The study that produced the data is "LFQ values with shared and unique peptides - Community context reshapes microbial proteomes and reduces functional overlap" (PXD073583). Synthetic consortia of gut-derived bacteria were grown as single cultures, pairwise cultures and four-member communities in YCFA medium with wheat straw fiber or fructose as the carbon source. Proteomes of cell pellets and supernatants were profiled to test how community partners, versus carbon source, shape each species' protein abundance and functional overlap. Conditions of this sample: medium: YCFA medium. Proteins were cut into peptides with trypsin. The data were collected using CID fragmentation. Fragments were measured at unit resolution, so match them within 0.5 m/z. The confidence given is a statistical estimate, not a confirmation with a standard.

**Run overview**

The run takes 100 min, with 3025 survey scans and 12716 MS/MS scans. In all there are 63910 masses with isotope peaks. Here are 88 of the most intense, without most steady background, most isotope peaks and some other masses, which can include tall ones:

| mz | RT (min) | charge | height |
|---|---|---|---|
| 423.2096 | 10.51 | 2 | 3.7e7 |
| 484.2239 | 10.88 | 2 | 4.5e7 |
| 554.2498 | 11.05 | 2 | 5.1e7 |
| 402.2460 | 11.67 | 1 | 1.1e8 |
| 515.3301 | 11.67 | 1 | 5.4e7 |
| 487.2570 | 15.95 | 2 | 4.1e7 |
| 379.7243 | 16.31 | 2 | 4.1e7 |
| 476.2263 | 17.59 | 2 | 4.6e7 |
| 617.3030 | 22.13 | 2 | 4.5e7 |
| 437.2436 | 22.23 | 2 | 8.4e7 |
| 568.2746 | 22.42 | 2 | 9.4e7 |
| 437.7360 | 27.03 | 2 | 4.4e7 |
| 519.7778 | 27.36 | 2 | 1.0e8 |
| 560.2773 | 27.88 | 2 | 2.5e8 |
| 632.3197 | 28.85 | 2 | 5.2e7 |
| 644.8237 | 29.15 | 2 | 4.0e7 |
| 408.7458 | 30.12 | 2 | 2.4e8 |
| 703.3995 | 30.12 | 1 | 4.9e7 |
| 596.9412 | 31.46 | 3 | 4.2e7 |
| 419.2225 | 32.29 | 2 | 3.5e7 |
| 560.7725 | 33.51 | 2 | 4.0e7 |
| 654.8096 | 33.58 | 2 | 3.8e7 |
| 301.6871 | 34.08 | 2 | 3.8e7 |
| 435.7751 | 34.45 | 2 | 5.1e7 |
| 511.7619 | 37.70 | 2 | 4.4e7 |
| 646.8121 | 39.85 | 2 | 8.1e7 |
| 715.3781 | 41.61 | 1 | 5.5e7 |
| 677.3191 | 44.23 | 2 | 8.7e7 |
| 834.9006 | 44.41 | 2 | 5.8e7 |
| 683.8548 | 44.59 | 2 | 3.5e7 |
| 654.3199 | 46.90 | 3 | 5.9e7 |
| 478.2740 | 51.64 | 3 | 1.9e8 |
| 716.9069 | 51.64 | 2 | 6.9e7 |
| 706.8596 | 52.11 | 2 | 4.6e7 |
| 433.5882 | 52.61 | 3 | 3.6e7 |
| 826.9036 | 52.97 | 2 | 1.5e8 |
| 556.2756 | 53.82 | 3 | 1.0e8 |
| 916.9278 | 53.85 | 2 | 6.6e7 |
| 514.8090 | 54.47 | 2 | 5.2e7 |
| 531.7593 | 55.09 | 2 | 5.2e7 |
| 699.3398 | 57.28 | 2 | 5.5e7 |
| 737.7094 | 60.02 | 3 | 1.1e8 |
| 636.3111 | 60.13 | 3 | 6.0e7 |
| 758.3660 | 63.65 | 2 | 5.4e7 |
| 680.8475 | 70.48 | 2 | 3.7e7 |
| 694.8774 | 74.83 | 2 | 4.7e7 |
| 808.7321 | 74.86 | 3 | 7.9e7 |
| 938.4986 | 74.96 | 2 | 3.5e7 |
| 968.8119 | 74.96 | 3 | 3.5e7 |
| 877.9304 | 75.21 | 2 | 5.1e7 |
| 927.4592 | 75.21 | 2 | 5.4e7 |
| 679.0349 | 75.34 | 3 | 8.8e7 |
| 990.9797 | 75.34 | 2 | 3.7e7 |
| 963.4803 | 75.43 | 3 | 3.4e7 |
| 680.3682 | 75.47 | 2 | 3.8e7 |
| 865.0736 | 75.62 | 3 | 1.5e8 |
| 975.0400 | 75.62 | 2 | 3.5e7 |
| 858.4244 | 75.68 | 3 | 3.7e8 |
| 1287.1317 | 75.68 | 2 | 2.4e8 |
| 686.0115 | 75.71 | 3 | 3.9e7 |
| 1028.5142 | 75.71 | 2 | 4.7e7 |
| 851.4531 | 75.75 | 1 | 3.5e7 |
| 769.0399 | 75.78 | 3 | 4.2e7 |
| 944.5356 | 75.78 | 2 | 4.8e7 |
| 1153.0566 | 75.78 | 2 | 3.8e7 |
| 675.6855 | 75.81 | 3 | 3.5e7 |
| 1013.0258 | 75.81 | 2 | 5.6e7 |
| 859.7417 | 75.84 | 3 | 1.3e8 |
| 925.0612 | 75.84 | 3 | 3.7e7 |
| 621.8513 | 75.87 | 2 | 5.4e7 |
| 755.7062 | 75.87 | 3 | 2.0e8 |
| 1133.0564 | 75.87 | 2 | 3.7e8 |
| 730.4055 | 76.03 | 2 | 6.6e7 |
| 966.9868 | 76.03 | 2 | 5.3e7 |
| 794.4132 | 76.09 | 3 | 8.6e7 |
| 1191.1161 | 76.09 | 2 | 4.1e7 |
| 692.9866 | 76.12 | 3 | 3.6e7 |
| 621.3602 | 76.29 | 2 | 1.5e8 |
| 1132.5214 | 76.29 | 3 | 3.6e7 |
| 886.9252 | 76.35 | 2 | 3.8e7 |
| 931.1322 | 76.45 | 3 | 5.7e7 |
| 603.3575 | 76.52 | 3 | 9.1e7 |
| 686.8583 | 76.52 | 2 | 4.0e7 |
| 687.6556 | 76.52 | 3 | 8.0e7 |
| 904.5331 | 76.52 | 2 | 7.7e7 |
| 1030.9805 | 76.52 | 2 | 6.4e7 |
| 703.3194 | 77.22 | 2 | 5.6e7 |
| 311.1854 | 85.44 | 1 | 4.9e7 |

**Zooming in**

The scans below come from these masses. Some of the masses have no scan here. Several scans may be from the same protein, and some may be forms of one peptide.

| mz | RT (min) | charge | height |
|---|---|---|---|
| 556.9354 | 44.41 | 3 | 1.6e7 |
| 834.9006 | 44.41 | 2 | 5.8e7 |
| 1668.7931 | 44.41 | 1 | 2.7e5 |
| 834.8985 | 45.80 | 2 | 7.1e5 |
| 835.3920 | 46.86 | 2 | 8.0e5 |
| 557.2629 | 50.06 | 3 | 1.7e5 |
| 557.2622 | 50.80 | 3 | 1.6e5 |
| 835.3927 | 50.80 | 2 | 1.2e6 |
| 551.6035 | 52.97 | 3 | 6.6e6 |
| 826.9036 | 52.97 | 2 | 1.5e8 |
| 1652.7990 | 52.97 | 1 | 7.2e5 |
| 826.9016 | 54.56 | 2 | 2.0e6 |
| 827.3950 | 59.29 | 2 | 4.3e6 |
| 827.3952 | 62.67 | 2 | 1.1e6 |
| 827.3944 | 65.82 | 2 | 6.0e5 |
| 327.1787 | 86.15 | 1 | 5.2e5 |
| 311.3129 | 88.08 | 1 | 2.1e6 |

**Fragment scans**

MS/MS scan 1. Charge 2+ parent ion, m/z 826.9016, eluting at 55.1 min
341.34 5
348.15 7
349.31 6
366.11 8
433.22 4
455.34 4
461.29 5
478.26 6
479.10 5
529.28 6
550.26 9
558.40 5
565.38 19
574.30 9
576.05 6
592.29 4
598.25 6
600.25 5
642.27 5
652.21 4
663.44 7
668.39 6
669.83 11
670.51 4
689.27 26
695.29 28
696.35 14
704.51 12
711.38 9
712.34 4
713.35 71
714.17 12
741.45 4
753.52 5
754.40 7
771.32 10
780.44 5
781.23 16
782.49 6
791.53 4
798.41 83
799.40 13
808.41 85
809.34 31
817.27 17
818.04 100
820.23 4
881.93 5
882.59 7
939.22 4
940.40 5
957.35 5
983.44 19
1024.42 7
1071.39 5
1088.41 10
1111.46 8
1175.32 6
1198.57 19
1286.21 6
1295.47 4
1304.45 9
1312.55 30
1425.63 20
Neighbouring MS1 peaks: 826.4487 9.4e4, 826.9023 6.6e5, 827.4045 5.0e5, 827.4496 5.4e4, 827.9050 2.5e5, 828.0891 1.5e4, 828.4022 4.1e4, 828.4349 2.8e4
Assigned peaks:
| m/z | ion |
|---|---|
| 478.26 | y4 |
| 565.38 | y5 +S |
| 983.44 | y8 +TWM |
| 1111.46 | y9 +Q |
| 1198.57 | y10 +S |
| 1312.55 | y11 +N |
| 1425.63 | y12 +I |
| 713.35 | y12++ |
| 341.34 | b3 +NII |
| 455.34 | b4 +N |
| 670.51 | b6 +SQ |
| 771.32 | b7 +T |
| 957.35 | b8 +W |
| 1088.41 | b9 +M |
| 1175.32 | b10 +S |
| 1304.45 | b11 +E |
| 461.29 | y4-NH3 |
| 1295.47 | y11-NH3 |
| 704.51 | y12-H2O++ |
| 652.21 | b6-H2O |
| 753.52 | b7-H2O |
| 754.40 | b7-NH3 |
| 940.40 | b8-NH3 |
| 1071.39 | b9-NH3 |
| 642.27 | a6 |
| 818.04 | parent-H2O++ |
Possible identities:
1) NIINSQTWMSETTK (confident, 99%)
Source protein: Putative endopeptidase (SAMN02745229_03745, A0A1M6EM26, Butyrivibrio fibrisolvens)

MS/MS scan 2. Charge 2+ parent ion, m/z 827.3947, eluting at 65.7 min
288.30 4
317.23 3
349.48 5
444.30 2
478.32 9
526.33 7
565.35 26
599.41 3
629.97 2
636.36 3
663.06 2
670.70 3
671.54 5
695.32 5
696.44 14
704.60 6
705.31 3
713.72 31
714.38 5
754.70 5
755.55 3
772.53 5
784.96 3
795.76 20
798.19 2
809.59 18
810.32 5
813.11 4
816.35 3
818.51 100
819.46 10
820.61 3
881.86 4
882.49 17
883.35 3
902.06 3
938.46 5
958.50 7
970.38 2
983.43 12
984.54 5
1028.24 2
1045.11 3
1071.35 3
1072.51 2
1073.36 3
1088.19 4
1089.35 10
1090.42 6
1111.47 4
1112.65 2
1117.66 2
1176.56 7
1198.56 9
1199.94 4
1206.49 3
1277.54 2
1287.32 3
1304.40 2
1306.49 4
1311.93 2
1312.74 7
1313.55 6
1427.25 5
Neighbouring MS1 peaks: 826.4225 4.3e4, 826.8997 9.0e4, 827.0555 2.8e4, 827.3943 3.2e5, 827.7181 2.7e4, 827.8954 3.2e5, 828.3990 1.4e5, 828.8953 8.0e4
Compared with scan 1, the neutral mass is about 0.99 Da heavier. The peaks in common include scan 1's y4, y5, y8, y9, y10 and y12++.
Assigned peaks:
| m/z | ion |
|---|---|
| 478.32 | y4 |
| 565.35 | y5 +S |
| 696.44 | y6 +M |
| 882.49 | y7 +W |
| 983.43 | y8 +T |
| 1111.47 | y9 +Q |
| 1198.56 | y10 +S |
| 713.72 | y12++ +IN(+0.98) |
| 671.54 | b6 |
| 772.53 | b7 +T |
| 958.50 | b8 +W |
| 1089.35 | b9 +M |
| 1176.56 | b10 +S |
| 526.33 | b5-NH3 |
| 818.51 | parent-H2O++ |
| 883.35 | y7 M+1 |
| 984.54 | y8 M+1 |
| 1090.42 | b9 M+1 |
| 1112.65 | y9 M+1 |
Possible identities:
1) NIIN(+0.98)SQTWMSETTK (possible, 50%)
2) N(+0.98)IINSQTWMSETTK (possible, 45%)
Source protein: Putative endopeptidase (SAMN02745229_03745, A0A1M6EM26, Butyrivibrio fibrisolvens)

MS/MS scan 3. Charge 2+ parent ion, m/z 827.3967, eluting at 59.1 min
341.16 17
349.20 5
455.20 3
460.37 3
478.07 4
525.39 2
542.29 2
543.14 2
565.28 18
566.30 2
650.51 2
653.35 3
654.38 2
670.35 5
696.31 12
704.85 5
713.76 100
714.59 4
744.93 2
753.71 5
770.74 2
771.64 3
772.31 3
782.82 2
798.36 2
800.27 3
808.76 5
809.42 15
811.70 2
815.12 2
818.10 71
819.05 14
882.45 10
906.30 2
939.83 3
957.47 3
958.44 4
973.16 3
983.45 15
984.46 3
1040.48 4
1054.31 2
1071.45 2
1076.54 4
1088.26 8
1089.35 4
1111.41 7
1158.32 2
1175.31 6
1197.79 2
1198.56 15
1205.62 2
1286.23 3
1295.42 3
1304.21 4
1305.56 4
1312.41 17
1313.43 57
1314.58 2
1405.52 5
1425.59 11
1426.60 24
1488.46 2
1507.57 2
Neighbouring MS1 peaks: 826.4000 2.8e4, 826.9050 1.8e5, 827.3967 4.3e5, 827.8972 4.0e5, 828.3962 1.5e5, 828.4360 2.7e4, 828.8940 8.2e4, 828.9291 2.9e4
Assigned peaks:
| m/z | ion |
|---|---|
| 349.20 | y3 +TTK |
| 478.07 | y4 +E |
| 565.28 | y5 +S |
| 696.31 | y6 +M |
| 882.45 | y7 +W |
| 983.45 | y8 +T |
| 1111.41 | y9 +Q |
| 1198.56 | y10 +S |
| 1312.41 | y11 +N |
| 1425.59 | y12 +I |
| 713.76 | y12++ |
| 341.16 | b3 +NII |
| 455.20 | b4 +N |
| 542.29 | b5 +S |
| 670.35 | b6 +Q |
| 957.47 | b8 +TW |
| 1088.26 | b9 +M |
| 1175.31 | b10 +S |
| 1405.52 | b12 +ET |
| 1295.42 | y11-NH3 |
| 525.39 | b5-NH3 |
| 653.35 | b6-NH3 |
| 1071.45 | b9-NH3 |
| 818.10 | parent-H2O++ |
| 566.30 | y5 M+1 |
| 654.38 | b6-NH3 M+1 |
| 984.46 | y8 M+1 |
| 1089.35 | b9 M+1 |
Possible identities:
1) NIINSQTWMSETTK with an M+1 precursor (likely, 80%)
2) NIIN(+0.98)SQTWMSETTK (unlikely, 5%)
Source protein: Putative endopeptidase (SAMN02745229_03745, A0A1M6EM26, Butyrivibrio fibrisolvens)

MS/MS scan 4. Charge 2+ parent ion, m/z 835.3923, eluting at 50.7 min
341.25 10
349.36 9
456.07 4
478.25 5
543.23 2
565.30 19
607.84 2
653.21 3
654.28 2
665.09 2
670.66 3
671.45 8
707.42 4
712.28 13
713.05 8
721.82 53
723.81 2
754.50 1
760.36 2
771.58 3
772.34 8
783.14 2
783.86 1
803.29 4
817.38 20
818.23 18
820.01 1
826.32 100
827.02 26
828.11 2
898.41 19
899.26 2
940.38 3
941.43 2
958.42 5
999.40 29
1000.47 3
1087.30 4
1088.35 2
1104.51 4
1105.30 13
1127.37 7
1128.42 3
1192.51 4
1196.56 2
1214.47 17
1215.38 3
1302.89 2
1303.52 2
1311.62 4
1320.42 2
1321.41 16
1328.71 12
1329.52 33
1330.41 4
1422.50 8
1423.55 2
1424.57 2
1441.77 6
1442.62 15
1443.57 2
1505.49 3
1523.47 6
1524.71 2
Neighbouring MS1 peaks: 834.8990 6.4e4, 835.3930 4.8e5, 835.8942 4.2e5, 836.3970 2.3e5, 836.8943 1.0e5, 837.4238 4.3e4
Compared with scan 1, this peptide measures about 16.98 Da heavier. Recurring here: scan 1's b3, y4 and y5. Shifted by that mass: that scan's b9 to 1105.30, b10 to 1192.51, b11 to 1321.41, y11 to 1329.52, y12 to 1442.62.
Assigned peaks:
| m/z | ion |
|---|---|
| 349.36 | y3 +TTK |
| 478.25 | y4 +E |
| 565.30 | y5 +S |
| 712.28 | y6 +M(+15.99) |
| 898.41 | y7 +W |
| 999.40 | y8 +T |
| 1127.37 | y9 +Q |
| 1214.47 | y10 +S |
| 1329.52 | y11 +N(+0.98) |
| 1442.62 | y12 +I |
| 721.82 | y12++ |
| 341.25 | b3 +NII |
| 456.07 | b4 +N(+0.98) |
| 671.45 | b6 +SQ |
| 772.34 | b7 +T |
| 958.42 | b8 +W |
| 1105.30 | b9 +M(+15.99) |
| 1192.51 | b10 +S |
| 1321.41 | b11 +E |
| 1422.50 | b12 +T |
| 1523.47 | b13 +T |
| 1311.62 | y11-H2O |
| 653.21 | b6-H2O |
| 940.38 | b8-H2O |
| 1087.30 | b9-H2O |
| 1303.52 | b11-H2O |
| 1505.49 | b13-H2O |
| 826.32 | parent-H2O++ |
| 899.26 | y7 M+1 |
| 1000.47 | y8 M+1 |
| 1128.42 | y9 M+1 |
| 1215.38 | y10 M+1 |
| 1330.41 | y11 M+1 |
| 1423.55 | b12 M+1 |
| 1443.57 | y12 M+1 |
Possible identities:
1) NIIN(+0.98)SQTWM(+15.99)SETTK (probable, 95%)
Source protein: Putative endopeptidase (SAMN02745229_03745, A0A1M6EM26, Butyrivibrio fibrisolvens)

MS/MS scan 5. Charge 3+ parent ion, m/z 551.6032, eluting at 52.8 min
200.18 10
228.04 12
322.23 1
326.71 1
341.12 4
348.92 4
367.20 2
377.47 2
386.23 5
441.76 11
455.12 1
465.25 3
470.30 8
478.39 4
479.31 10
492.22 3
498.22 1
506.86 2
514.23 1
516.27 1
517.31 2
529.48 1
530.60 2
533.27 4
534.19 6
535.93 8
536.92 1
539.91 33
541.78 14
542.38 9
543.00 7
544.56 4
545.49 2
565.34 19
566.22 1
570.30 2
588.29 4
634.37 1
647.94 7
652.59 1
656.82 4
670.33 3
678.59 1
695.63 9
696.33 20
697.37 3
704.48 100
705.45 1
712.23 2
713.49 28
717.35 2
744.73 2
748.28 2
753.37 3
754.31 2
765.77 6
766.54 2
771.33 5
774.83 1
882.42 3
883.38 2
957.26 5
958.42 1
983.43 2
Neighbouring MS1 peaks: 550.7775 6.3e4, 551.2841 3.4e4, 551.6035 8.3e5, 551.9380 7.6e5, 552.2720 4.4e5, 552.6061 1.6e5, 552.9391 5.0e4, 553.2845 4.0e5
The same neutral mass as scan 1, at another charge, but 2 min earlier. Recurring here: scan 1's b3, b6, b7, b8, y4, y5 and y12++.
Assigned peaks:
| m/z | ion |
|---|---|
| 478.39 | y4 |
| 565.34 | y5 +S |
| 696.33 | y6 +M |
| 882.42 | y7 +W |
| 441.76 | y7++ |
| 492.22 | y8++ +T |
| 656.82 | y11++ +NSQ |
| 713.49 | y12++ +I |
| 228.04 | b2 +NI |
| 341.12 | b3 +I |
| 542.38 | b5 +NS |
| 670.33 | b6 +Q |
| 771.33 | b7 +T |
| 386.23 | b7++ |
| 957.26 | b8 +W |
| 479.31 | b8++ |
| 588.29 | b10++ +MS |
| 704.48 | y12-H2O++ |
| 753.37 | b7-H2O |
| 470.30 | b8-H2O++ |
| 535.93 | b9-H2O++ |
| 200.18 | a2 |
| 566.22 | y5 M+1 |
| 697.37 | y6 M+1 |
| 883.38 | y7 M+1 |
| 958.42 | b8 M+1 |
Possible identities:
1) NIINSQTWMSETTK (confident, 99%)
Source protein: Putative endopeptidase (SAMN02745229_03745, A0A1M6EM26, Butyrivibrio fibrisolvens)

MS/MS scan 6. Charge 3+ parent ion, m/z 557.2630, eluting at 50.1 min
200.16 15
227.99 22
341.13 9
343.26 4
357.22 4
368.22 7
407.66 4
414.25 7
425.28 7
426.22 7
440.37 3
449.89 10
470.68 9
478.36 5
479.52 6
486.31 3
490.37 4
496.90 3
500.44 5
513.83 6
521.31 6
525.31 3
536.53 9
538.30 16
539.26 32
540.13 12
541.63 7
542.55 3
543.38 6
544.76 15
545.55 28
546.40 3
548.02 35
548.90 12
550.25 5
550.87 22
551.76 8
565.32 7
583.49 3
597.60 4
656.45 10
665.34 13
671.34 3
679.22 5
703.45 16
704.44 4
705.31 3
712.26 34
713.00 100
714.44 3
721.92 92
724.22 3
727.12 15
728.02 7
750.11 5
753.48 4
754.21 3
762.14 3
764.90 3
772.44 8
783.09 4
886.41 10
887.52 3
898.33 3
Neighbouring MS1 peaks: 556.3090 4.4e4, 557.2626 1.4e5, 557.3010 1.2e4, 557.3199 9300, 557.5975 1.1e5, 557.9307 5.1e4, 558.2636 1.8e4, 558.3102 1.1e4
The same neutral mass as scan 4, in a different charge state. Recurring here: that scan's b3, b6, b7, y5, y6, y7 and y12++.
Assigned peaks:
| m/z | ion |
|---|---|
| 565.32 | y5 |
| 712.26 | y6 +M(+15.99) |
| 898.33 | y7 +W |
| 449.89 | y7++ |
| 665.34 | y11++ |
| 721.92 | y12++ +I |
| 227.99 | b2 +NI |
| 341.13 | b3 +I |
| 671.34 | b6 +N(+0.98)SQ |
| 772.44 | b7 +T |
| 656.45 | y11-H2O++ |
| 713.00 | y12-H2O++ |
| 470.68 | b8-H2O++ |
| 200.16 | a2 |
Possible identities:
1) NIIN(+0.98)SQTWM(+15.99)SETTK (likely, 70%)
2) NIINSQ(+0.98)TWM(+15.99)SETTK (unlikely, 25%)
Source protein: Putative endopeptidase (SAMN02745229_03745, A0A1M6EM26, Butyrivibrio fibrisolvens)

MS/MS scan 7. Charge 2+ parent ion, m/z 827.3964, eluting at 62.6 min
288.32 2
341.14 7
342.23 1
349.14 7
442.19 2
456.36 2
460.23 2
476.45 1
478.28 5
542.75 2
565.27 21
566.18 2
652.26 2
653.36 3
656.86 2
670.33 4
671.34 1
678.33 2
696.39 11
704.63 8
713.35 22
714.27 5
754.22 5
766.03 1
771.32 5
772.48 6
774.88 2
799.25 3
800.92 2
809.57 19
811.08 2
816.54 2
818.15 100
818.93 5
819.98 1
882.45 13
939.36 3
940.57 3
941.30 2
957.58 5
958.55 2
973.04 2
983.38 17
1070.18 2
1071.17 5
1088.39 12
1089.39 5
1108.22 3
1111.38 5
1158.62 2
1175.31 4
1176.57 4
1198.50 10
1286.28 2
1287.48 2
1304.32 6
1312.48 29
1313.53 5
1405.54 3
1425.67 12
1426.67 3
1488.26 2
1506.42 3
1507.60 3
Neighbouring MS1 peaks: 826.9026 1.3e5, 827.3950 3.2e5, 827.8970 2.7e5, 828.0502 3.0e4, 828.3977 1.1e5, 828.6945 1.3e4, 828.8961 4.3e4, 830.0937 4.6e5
Assigned peaks:
| m/z | ion |
|---|---|
| 349.14 | y3 +TTK |
| 478.28 | y4 +E |
| 565.27 | y5 +S |
| 696.39 | y6 +M |
| 882.45 | y7 +W |
| 983.38 | y8 +T |
| 1111.38 | y9 +Q |
| 1198.50 | y10 +S |
| 1312.48 | y11 +N |
| 1425.67 | y12 +I |
| 713.35 | y12++ |
| 341.14 | b3 +NII |
| 670.33 | b6 +NSQ |
| 771.32 | b7 +T |
| 957.58 | b8 +W |
| 1088.39 | b9 +M |
| 1175.31 | b10 +S |
| 1405.54 | b12 +ET |
| 678.33 | y6-H2O |
| 652.26 | b6-H2O |
| 653.36 | b6-NH3 |
| 754.22 | b7-NH3 |
| 939.36 | b8-H2O |
| 1287.48 | b11-NH3 |
| 818.15 | parent-H2O++ |
| 566.18 | y5 M+1 |
| 671.34 | b6 M+1 |
| 958.55 | b8 M+1 |
| 1089.39 | b9 M+1 |
| 1313.53 | y11 M+1 |
| 1426.67 | y12 M+1 |
Possible identities:
1) NIINSQTWMSETTK with an M+1 precursor (possible, 60%)
2) N(+0.98)IINSQTWMSETTK (unlikely, 30%)
Source protein: Putative endopeptidase (SAMN02745229_03745, A0A1M6EM26, Butyrivibrio fibrisolvens)

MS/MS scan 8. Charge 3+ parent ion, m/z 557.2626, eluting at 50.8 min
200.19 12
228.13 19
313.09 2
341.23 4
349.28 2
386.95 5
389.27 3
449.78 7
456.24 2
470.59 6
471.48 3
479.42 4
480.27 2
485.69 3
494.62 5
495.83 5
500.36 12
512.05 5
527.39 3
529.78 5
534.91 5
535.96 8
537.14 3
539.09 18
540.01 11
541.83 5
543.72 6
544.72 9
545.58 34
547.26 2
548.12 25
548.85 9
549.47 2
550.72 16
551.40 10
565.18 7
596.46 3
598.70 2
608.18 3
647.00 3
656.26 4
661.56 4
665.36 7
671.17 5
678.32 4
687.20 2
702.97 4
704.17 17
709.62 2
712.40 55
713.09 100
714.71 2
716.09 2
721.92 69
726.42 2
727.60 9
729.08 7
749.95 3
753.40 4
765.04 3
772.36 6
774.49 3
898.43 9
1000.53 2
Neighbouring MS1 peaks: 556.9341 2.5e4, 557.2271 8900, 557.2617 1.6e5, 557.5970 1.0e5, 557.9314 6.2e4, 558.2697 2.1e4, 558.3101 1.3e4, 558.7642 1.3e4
The same neutral mass as scan 4, in a different charge state and at about the same time. The peaks in common include that scan's b3, b4, b7, y3, y5, y6, y7 and y12++.
Assigned peaks:
| m/z | ion |
|---|---|
| 349.28 | y3 +TTK |
| 565.18 | y5 +SE |
| 712.40 | y6 +M(+15.99) |
| 898.43 | y7 +W |
| 449.78 | y7++ |
| 500.36 | y8++ +T |
| 665.36 | y11++ +N(+0.98)SQ |
| 721.92 | y12++ +I |
| 228.13 | b2 +NI |
| 341.23 | b3 +I |
| 456.24 | b4 +N(+0.98) |
| 772.36 | b7 +SQT |
| 547.26 | y5-H2O |
| 548.12 | y5-NH3 |
| 200.19 | a2 |
| 544.72 | b9-H2O++ or b9-NH3++ |
| 551.40 | parent-H2O+++ |
Possible identities:
1) NIIN(+0.98)SQTWM(+15.99)SETTK (probable, 85%)
2) NIINSQ(+0.98)TWM(+15.99)SETTK (unlikely, 15%)
Source protein: Putative endopeptidase (SAMN02745229_03745, A0A1M6EM26, Butyrivibrio fibrisolvens)

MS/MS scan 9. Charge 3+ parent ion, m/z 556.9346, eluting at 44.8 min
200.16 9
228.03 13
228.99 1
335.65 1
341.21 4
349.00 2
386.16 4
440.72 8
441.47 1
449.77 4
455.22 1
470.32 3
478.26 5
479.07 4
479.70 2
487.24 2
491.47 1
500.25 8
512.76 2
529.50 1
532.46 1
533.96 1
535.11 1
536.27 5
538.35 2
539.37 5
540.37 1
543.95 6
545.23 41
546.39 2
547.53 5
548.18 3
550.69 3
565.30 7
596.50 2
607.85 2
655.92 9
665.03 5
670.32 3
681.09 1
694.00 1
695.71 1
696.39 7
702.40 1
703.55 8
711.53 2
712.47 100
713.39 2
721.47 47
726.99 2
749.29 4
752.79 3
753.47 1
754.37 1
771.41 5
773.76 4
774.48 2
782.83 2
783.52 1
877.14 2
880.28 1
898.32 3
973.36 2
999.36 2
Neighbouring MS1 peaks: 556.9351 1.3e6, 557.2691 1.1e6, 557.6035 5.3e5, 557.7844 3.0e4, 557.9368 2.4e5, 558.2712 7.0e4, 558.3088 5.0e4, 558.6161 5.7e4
Against scan 8, the neutral mass is about 0.98 Da lighter. Shared peaks include that scan's b3, y5, y6, y7, y7++, y8++, y11++ and y12++.
Assigned peaks:
| m/z | ion |
|---|---|
| 478.26 | y4 |
| 565.30 | y5 +S |
| 712.47 | y6 +M(+15.99) |
| 898.32 | y7 +W |
| 449.77 | y7++ |
| 500.25 | y8++ +T |
| 665.03 | y11++ +NSQ |
| 721.47 | y12++ +I |
| 228.03 | b2 +NI |
| 341.21 | b3 +I |
| 670.32 | b6 +NSQ |
| 771.41 | b7 +T |
| 386.16 | b7++ |
| 548.18 | y5-NH3 |
| 440.72 | y7-H2O++ |
| 655.92 | y11-H2O++ |
| 470.32 | b8-H2O++ |
| 543.95 | b9-H2O++ |
| 200.16 | a2 |
| 713.39 | y6 M+1 |
Possible identities:
1) NIINSQTWM(+15.99)SETTK (probable, 95%)
Source protein: Putative endopeptidase (SAMN02745229_03745, A0A1M6EM26, Butyrivibrio fibrisolvens)

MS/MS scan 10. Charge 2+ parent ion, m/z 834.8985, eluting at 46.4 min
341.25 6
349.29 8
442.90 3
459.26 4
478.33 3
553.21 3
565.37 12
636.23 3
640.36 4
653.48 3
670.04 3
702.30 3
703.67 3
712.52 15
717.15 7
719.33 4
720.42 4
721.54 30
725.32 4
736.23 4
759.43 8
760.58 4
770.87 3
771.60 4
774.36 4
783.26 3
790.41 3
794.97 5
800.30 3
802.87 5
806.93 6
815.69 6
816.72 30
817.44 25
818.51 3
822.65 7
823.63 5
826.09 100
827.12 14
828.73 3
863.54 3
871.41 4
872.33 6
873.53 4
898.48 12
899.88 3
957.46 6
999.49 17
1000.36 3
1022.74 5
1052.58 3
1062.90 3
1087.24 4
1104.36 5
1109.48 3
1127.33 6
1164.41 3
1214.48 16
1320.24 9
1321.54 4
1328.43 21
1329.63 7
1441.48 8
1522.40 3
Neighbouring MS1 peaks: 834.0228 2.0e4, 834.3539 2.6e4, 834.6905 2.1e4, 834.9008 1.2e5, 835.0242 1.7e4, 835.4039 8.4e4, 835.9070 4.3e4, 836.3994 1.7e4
The same neutral mass as scan 9, in a different charge state, but 2 min later. Recurring here: that scan's b3, b7, y4, y5, y7 and y12++.
Assigned peaks:
| m/z | ion |
|---|---|
| 349.29 | y3 +TTK |
| 478.33 | y4 +E |
| 565.37 | y5 +S |
| 898.48 | y7 +WM(+15.99) |
| 999.49 | y8 +T |
| 1214.48 | y10 +SQ |
| 1328.43 | y11 +N |
| 721.54 | y12++ +I |
| 341.25 | b3 +NII |
| 771.60 | b7 |
| 957.46 | b8 +W |
| 1109.48 | y9-H2O |
| 653.48 | b6-NH3 |
| 712.52 | y6 or y12-H2O++ |
| 826.09 | parent-H2O++ |
| 1000.36 | y8 M+1 |
| 1329.63 | y11 M+1 |
Possible identities:
1) NIINSQTWM(+15.99)SETTK (confident, 99%)
Source protein: Putative endopeptidase (SAMN02745229_03745, A0A1M6EM26, Butyrivibrio fibrisolvens)

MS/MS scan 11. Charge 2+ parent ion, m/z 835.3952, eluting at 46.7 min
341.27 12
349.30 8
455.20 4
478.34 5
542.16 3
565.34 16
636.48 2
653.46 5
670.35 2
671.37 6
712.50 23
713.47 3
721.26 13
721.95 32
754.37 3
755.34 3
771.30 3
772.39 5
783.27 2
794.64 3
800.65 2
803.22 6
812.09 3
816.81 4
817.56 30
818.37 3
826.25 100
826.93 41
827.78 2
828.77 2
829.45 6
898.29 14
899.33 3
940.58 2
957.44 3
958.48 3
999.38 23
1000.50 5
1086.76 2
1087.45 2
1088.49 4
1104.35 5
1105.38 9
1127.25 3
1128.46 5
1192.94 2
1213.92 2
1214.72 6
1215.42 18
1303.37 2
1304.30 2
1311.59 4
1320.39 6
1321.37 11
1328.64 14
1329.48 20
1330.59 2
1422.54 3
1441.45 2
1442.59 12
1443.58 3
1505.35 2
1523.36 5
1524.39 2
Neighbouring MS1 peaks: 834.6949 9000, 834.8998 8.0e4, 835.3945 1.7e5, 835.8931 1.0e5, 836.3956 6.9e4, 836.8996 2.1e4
Same precursor as scan 4, but 4 min earlier. A modification may sit on another residue here, which would move the fragments between the two sites. Shared peaks include that scan's y4, y5, y6, y7, y8, y11, y12 and y12++.
Assigned peaks:
| m/z | ion |
|---|---|
| 349.30 | y3 +TTK |
| 478.34 | y4 +E |
| 565.34 | y5 +S |
| 712.50 | y6 +M(+15.99) |
| 898.29 | y7 +W |
| 999.38 | y8 +T |
| 1128.46 | y9 +Q(+0.98) |
| 1215.42 | y10 +S |
| 1329.48 | y11 +N |
| 1442.59 | y12 +I |
| 721.95 | y12++ |
| 341.27 | b3 +NII |
| 455.20 | b4 +N |
| 542.16 | b5 +S |
| 671.37 | b6 +Q(+0.98) |
| 772.39 | b7 +T |
| 1105.38 | b9 +WM(+15.99) |
| 1321.37 | b11 +SE |
| 1422.54 | b12 +T |
| 1311.59 | y11-H2O |
| 653.46 | b6-H2O |
| 754.37 | b7-H2O |
| 940.58 | b8-H2O |
| 1087.45 | b9-H2O |
| 1088.49 | b9-NH3 |
| 1303.37 | b11-H2O |
| 826.25 | parent-H2O++ |
| 713.47 | y6 M+1 |
| 899.33 | y7 M+1 |
| 1000.50 | y8 M+1 |
| 1330.59 | y11 M+1 |
| 1443.58 | y12 M+1 |
Possible identities:
1) NIINSQ(+0.98)TWM(+15.99)SETTK (probable, 95%)
Source protein: Putative endopeptidase (SAMN02745229_03745, A0A1M6EM26, Butyrivibrio fibrisolvens)

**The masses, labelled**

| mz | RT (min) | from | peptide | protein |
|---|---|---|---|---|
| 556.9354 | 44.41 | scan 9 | NIINSQTWM(+15.99)SETTK | Putative endopeptidase (A0A1M6EM26) |
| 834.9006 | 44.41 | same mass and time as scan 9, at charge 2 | NIINSQTWM(+15.99)SETTK | Putative endopeptidase (A0A1M6EM26) |
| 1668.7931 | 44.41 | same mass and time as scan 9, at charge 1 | NIINSQTWM(+15.99)SETTK | Putative endopeptidase (A0A1M6EM26) |
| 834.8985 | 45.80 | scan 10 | NIINSQTWM(+15.99)SETTK | Putative endopeptidase (A0A1M6EM26) |
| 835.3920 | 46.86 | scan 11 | NIINSQ(+0.98)TWM(+15.99)SETTK | Putative endopeptidase (A0A1M6EM26) |
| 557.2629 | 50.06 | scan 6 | NIIN(+0.98)SQTWM(+15.99)SETTK (site uncertain) | Putative endopeptidase (A0A1M6EM26) |
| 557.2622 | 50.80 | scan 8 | NIIN(+0.98)SQTWM(+15.99)SETTK (site uncertain) | Putative endopeptidase (A0A1M6EM26) |
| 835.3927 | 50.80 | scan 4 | NIIN(+0.98)SQTWM(+15.99)SETTK | Putative endopeptidase (A0A1M6EM26) |
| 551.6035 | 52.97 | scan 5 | NIINSQTWMSETTK | Putative endopeptidase (A0A1M6EM26) |
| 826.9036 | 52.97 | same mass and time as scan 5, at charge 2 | NIINSQTWMSETTK | Putative endopeptidase (A0A1M6EM26) |
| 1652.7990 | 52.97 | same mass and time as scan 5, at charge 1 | NIINSQTWMSETTK | Putative endopeptidase (A0A1M6EM26) |
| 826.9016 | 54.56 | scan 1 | NIINSQTWMSETTK | Putative endopeptidase (A0A1M6EM26) |
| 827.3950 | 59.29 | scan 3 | NIINSQTWMSETTK with an M+1 precursor (uncertain) | Putative endopeptidase (A0A1M6EM26) |
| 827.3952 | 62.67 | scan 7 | NIINSQTWMSETTK with an M+1 precursor (uncertain) | Putative endopeptidase (A0A1M6EM26) |
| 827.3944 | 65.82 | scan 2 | NIIN(+0.98)SQTWMSETTK (site uncertain) | Putative endopeptidase (A0A1M6EM26) |
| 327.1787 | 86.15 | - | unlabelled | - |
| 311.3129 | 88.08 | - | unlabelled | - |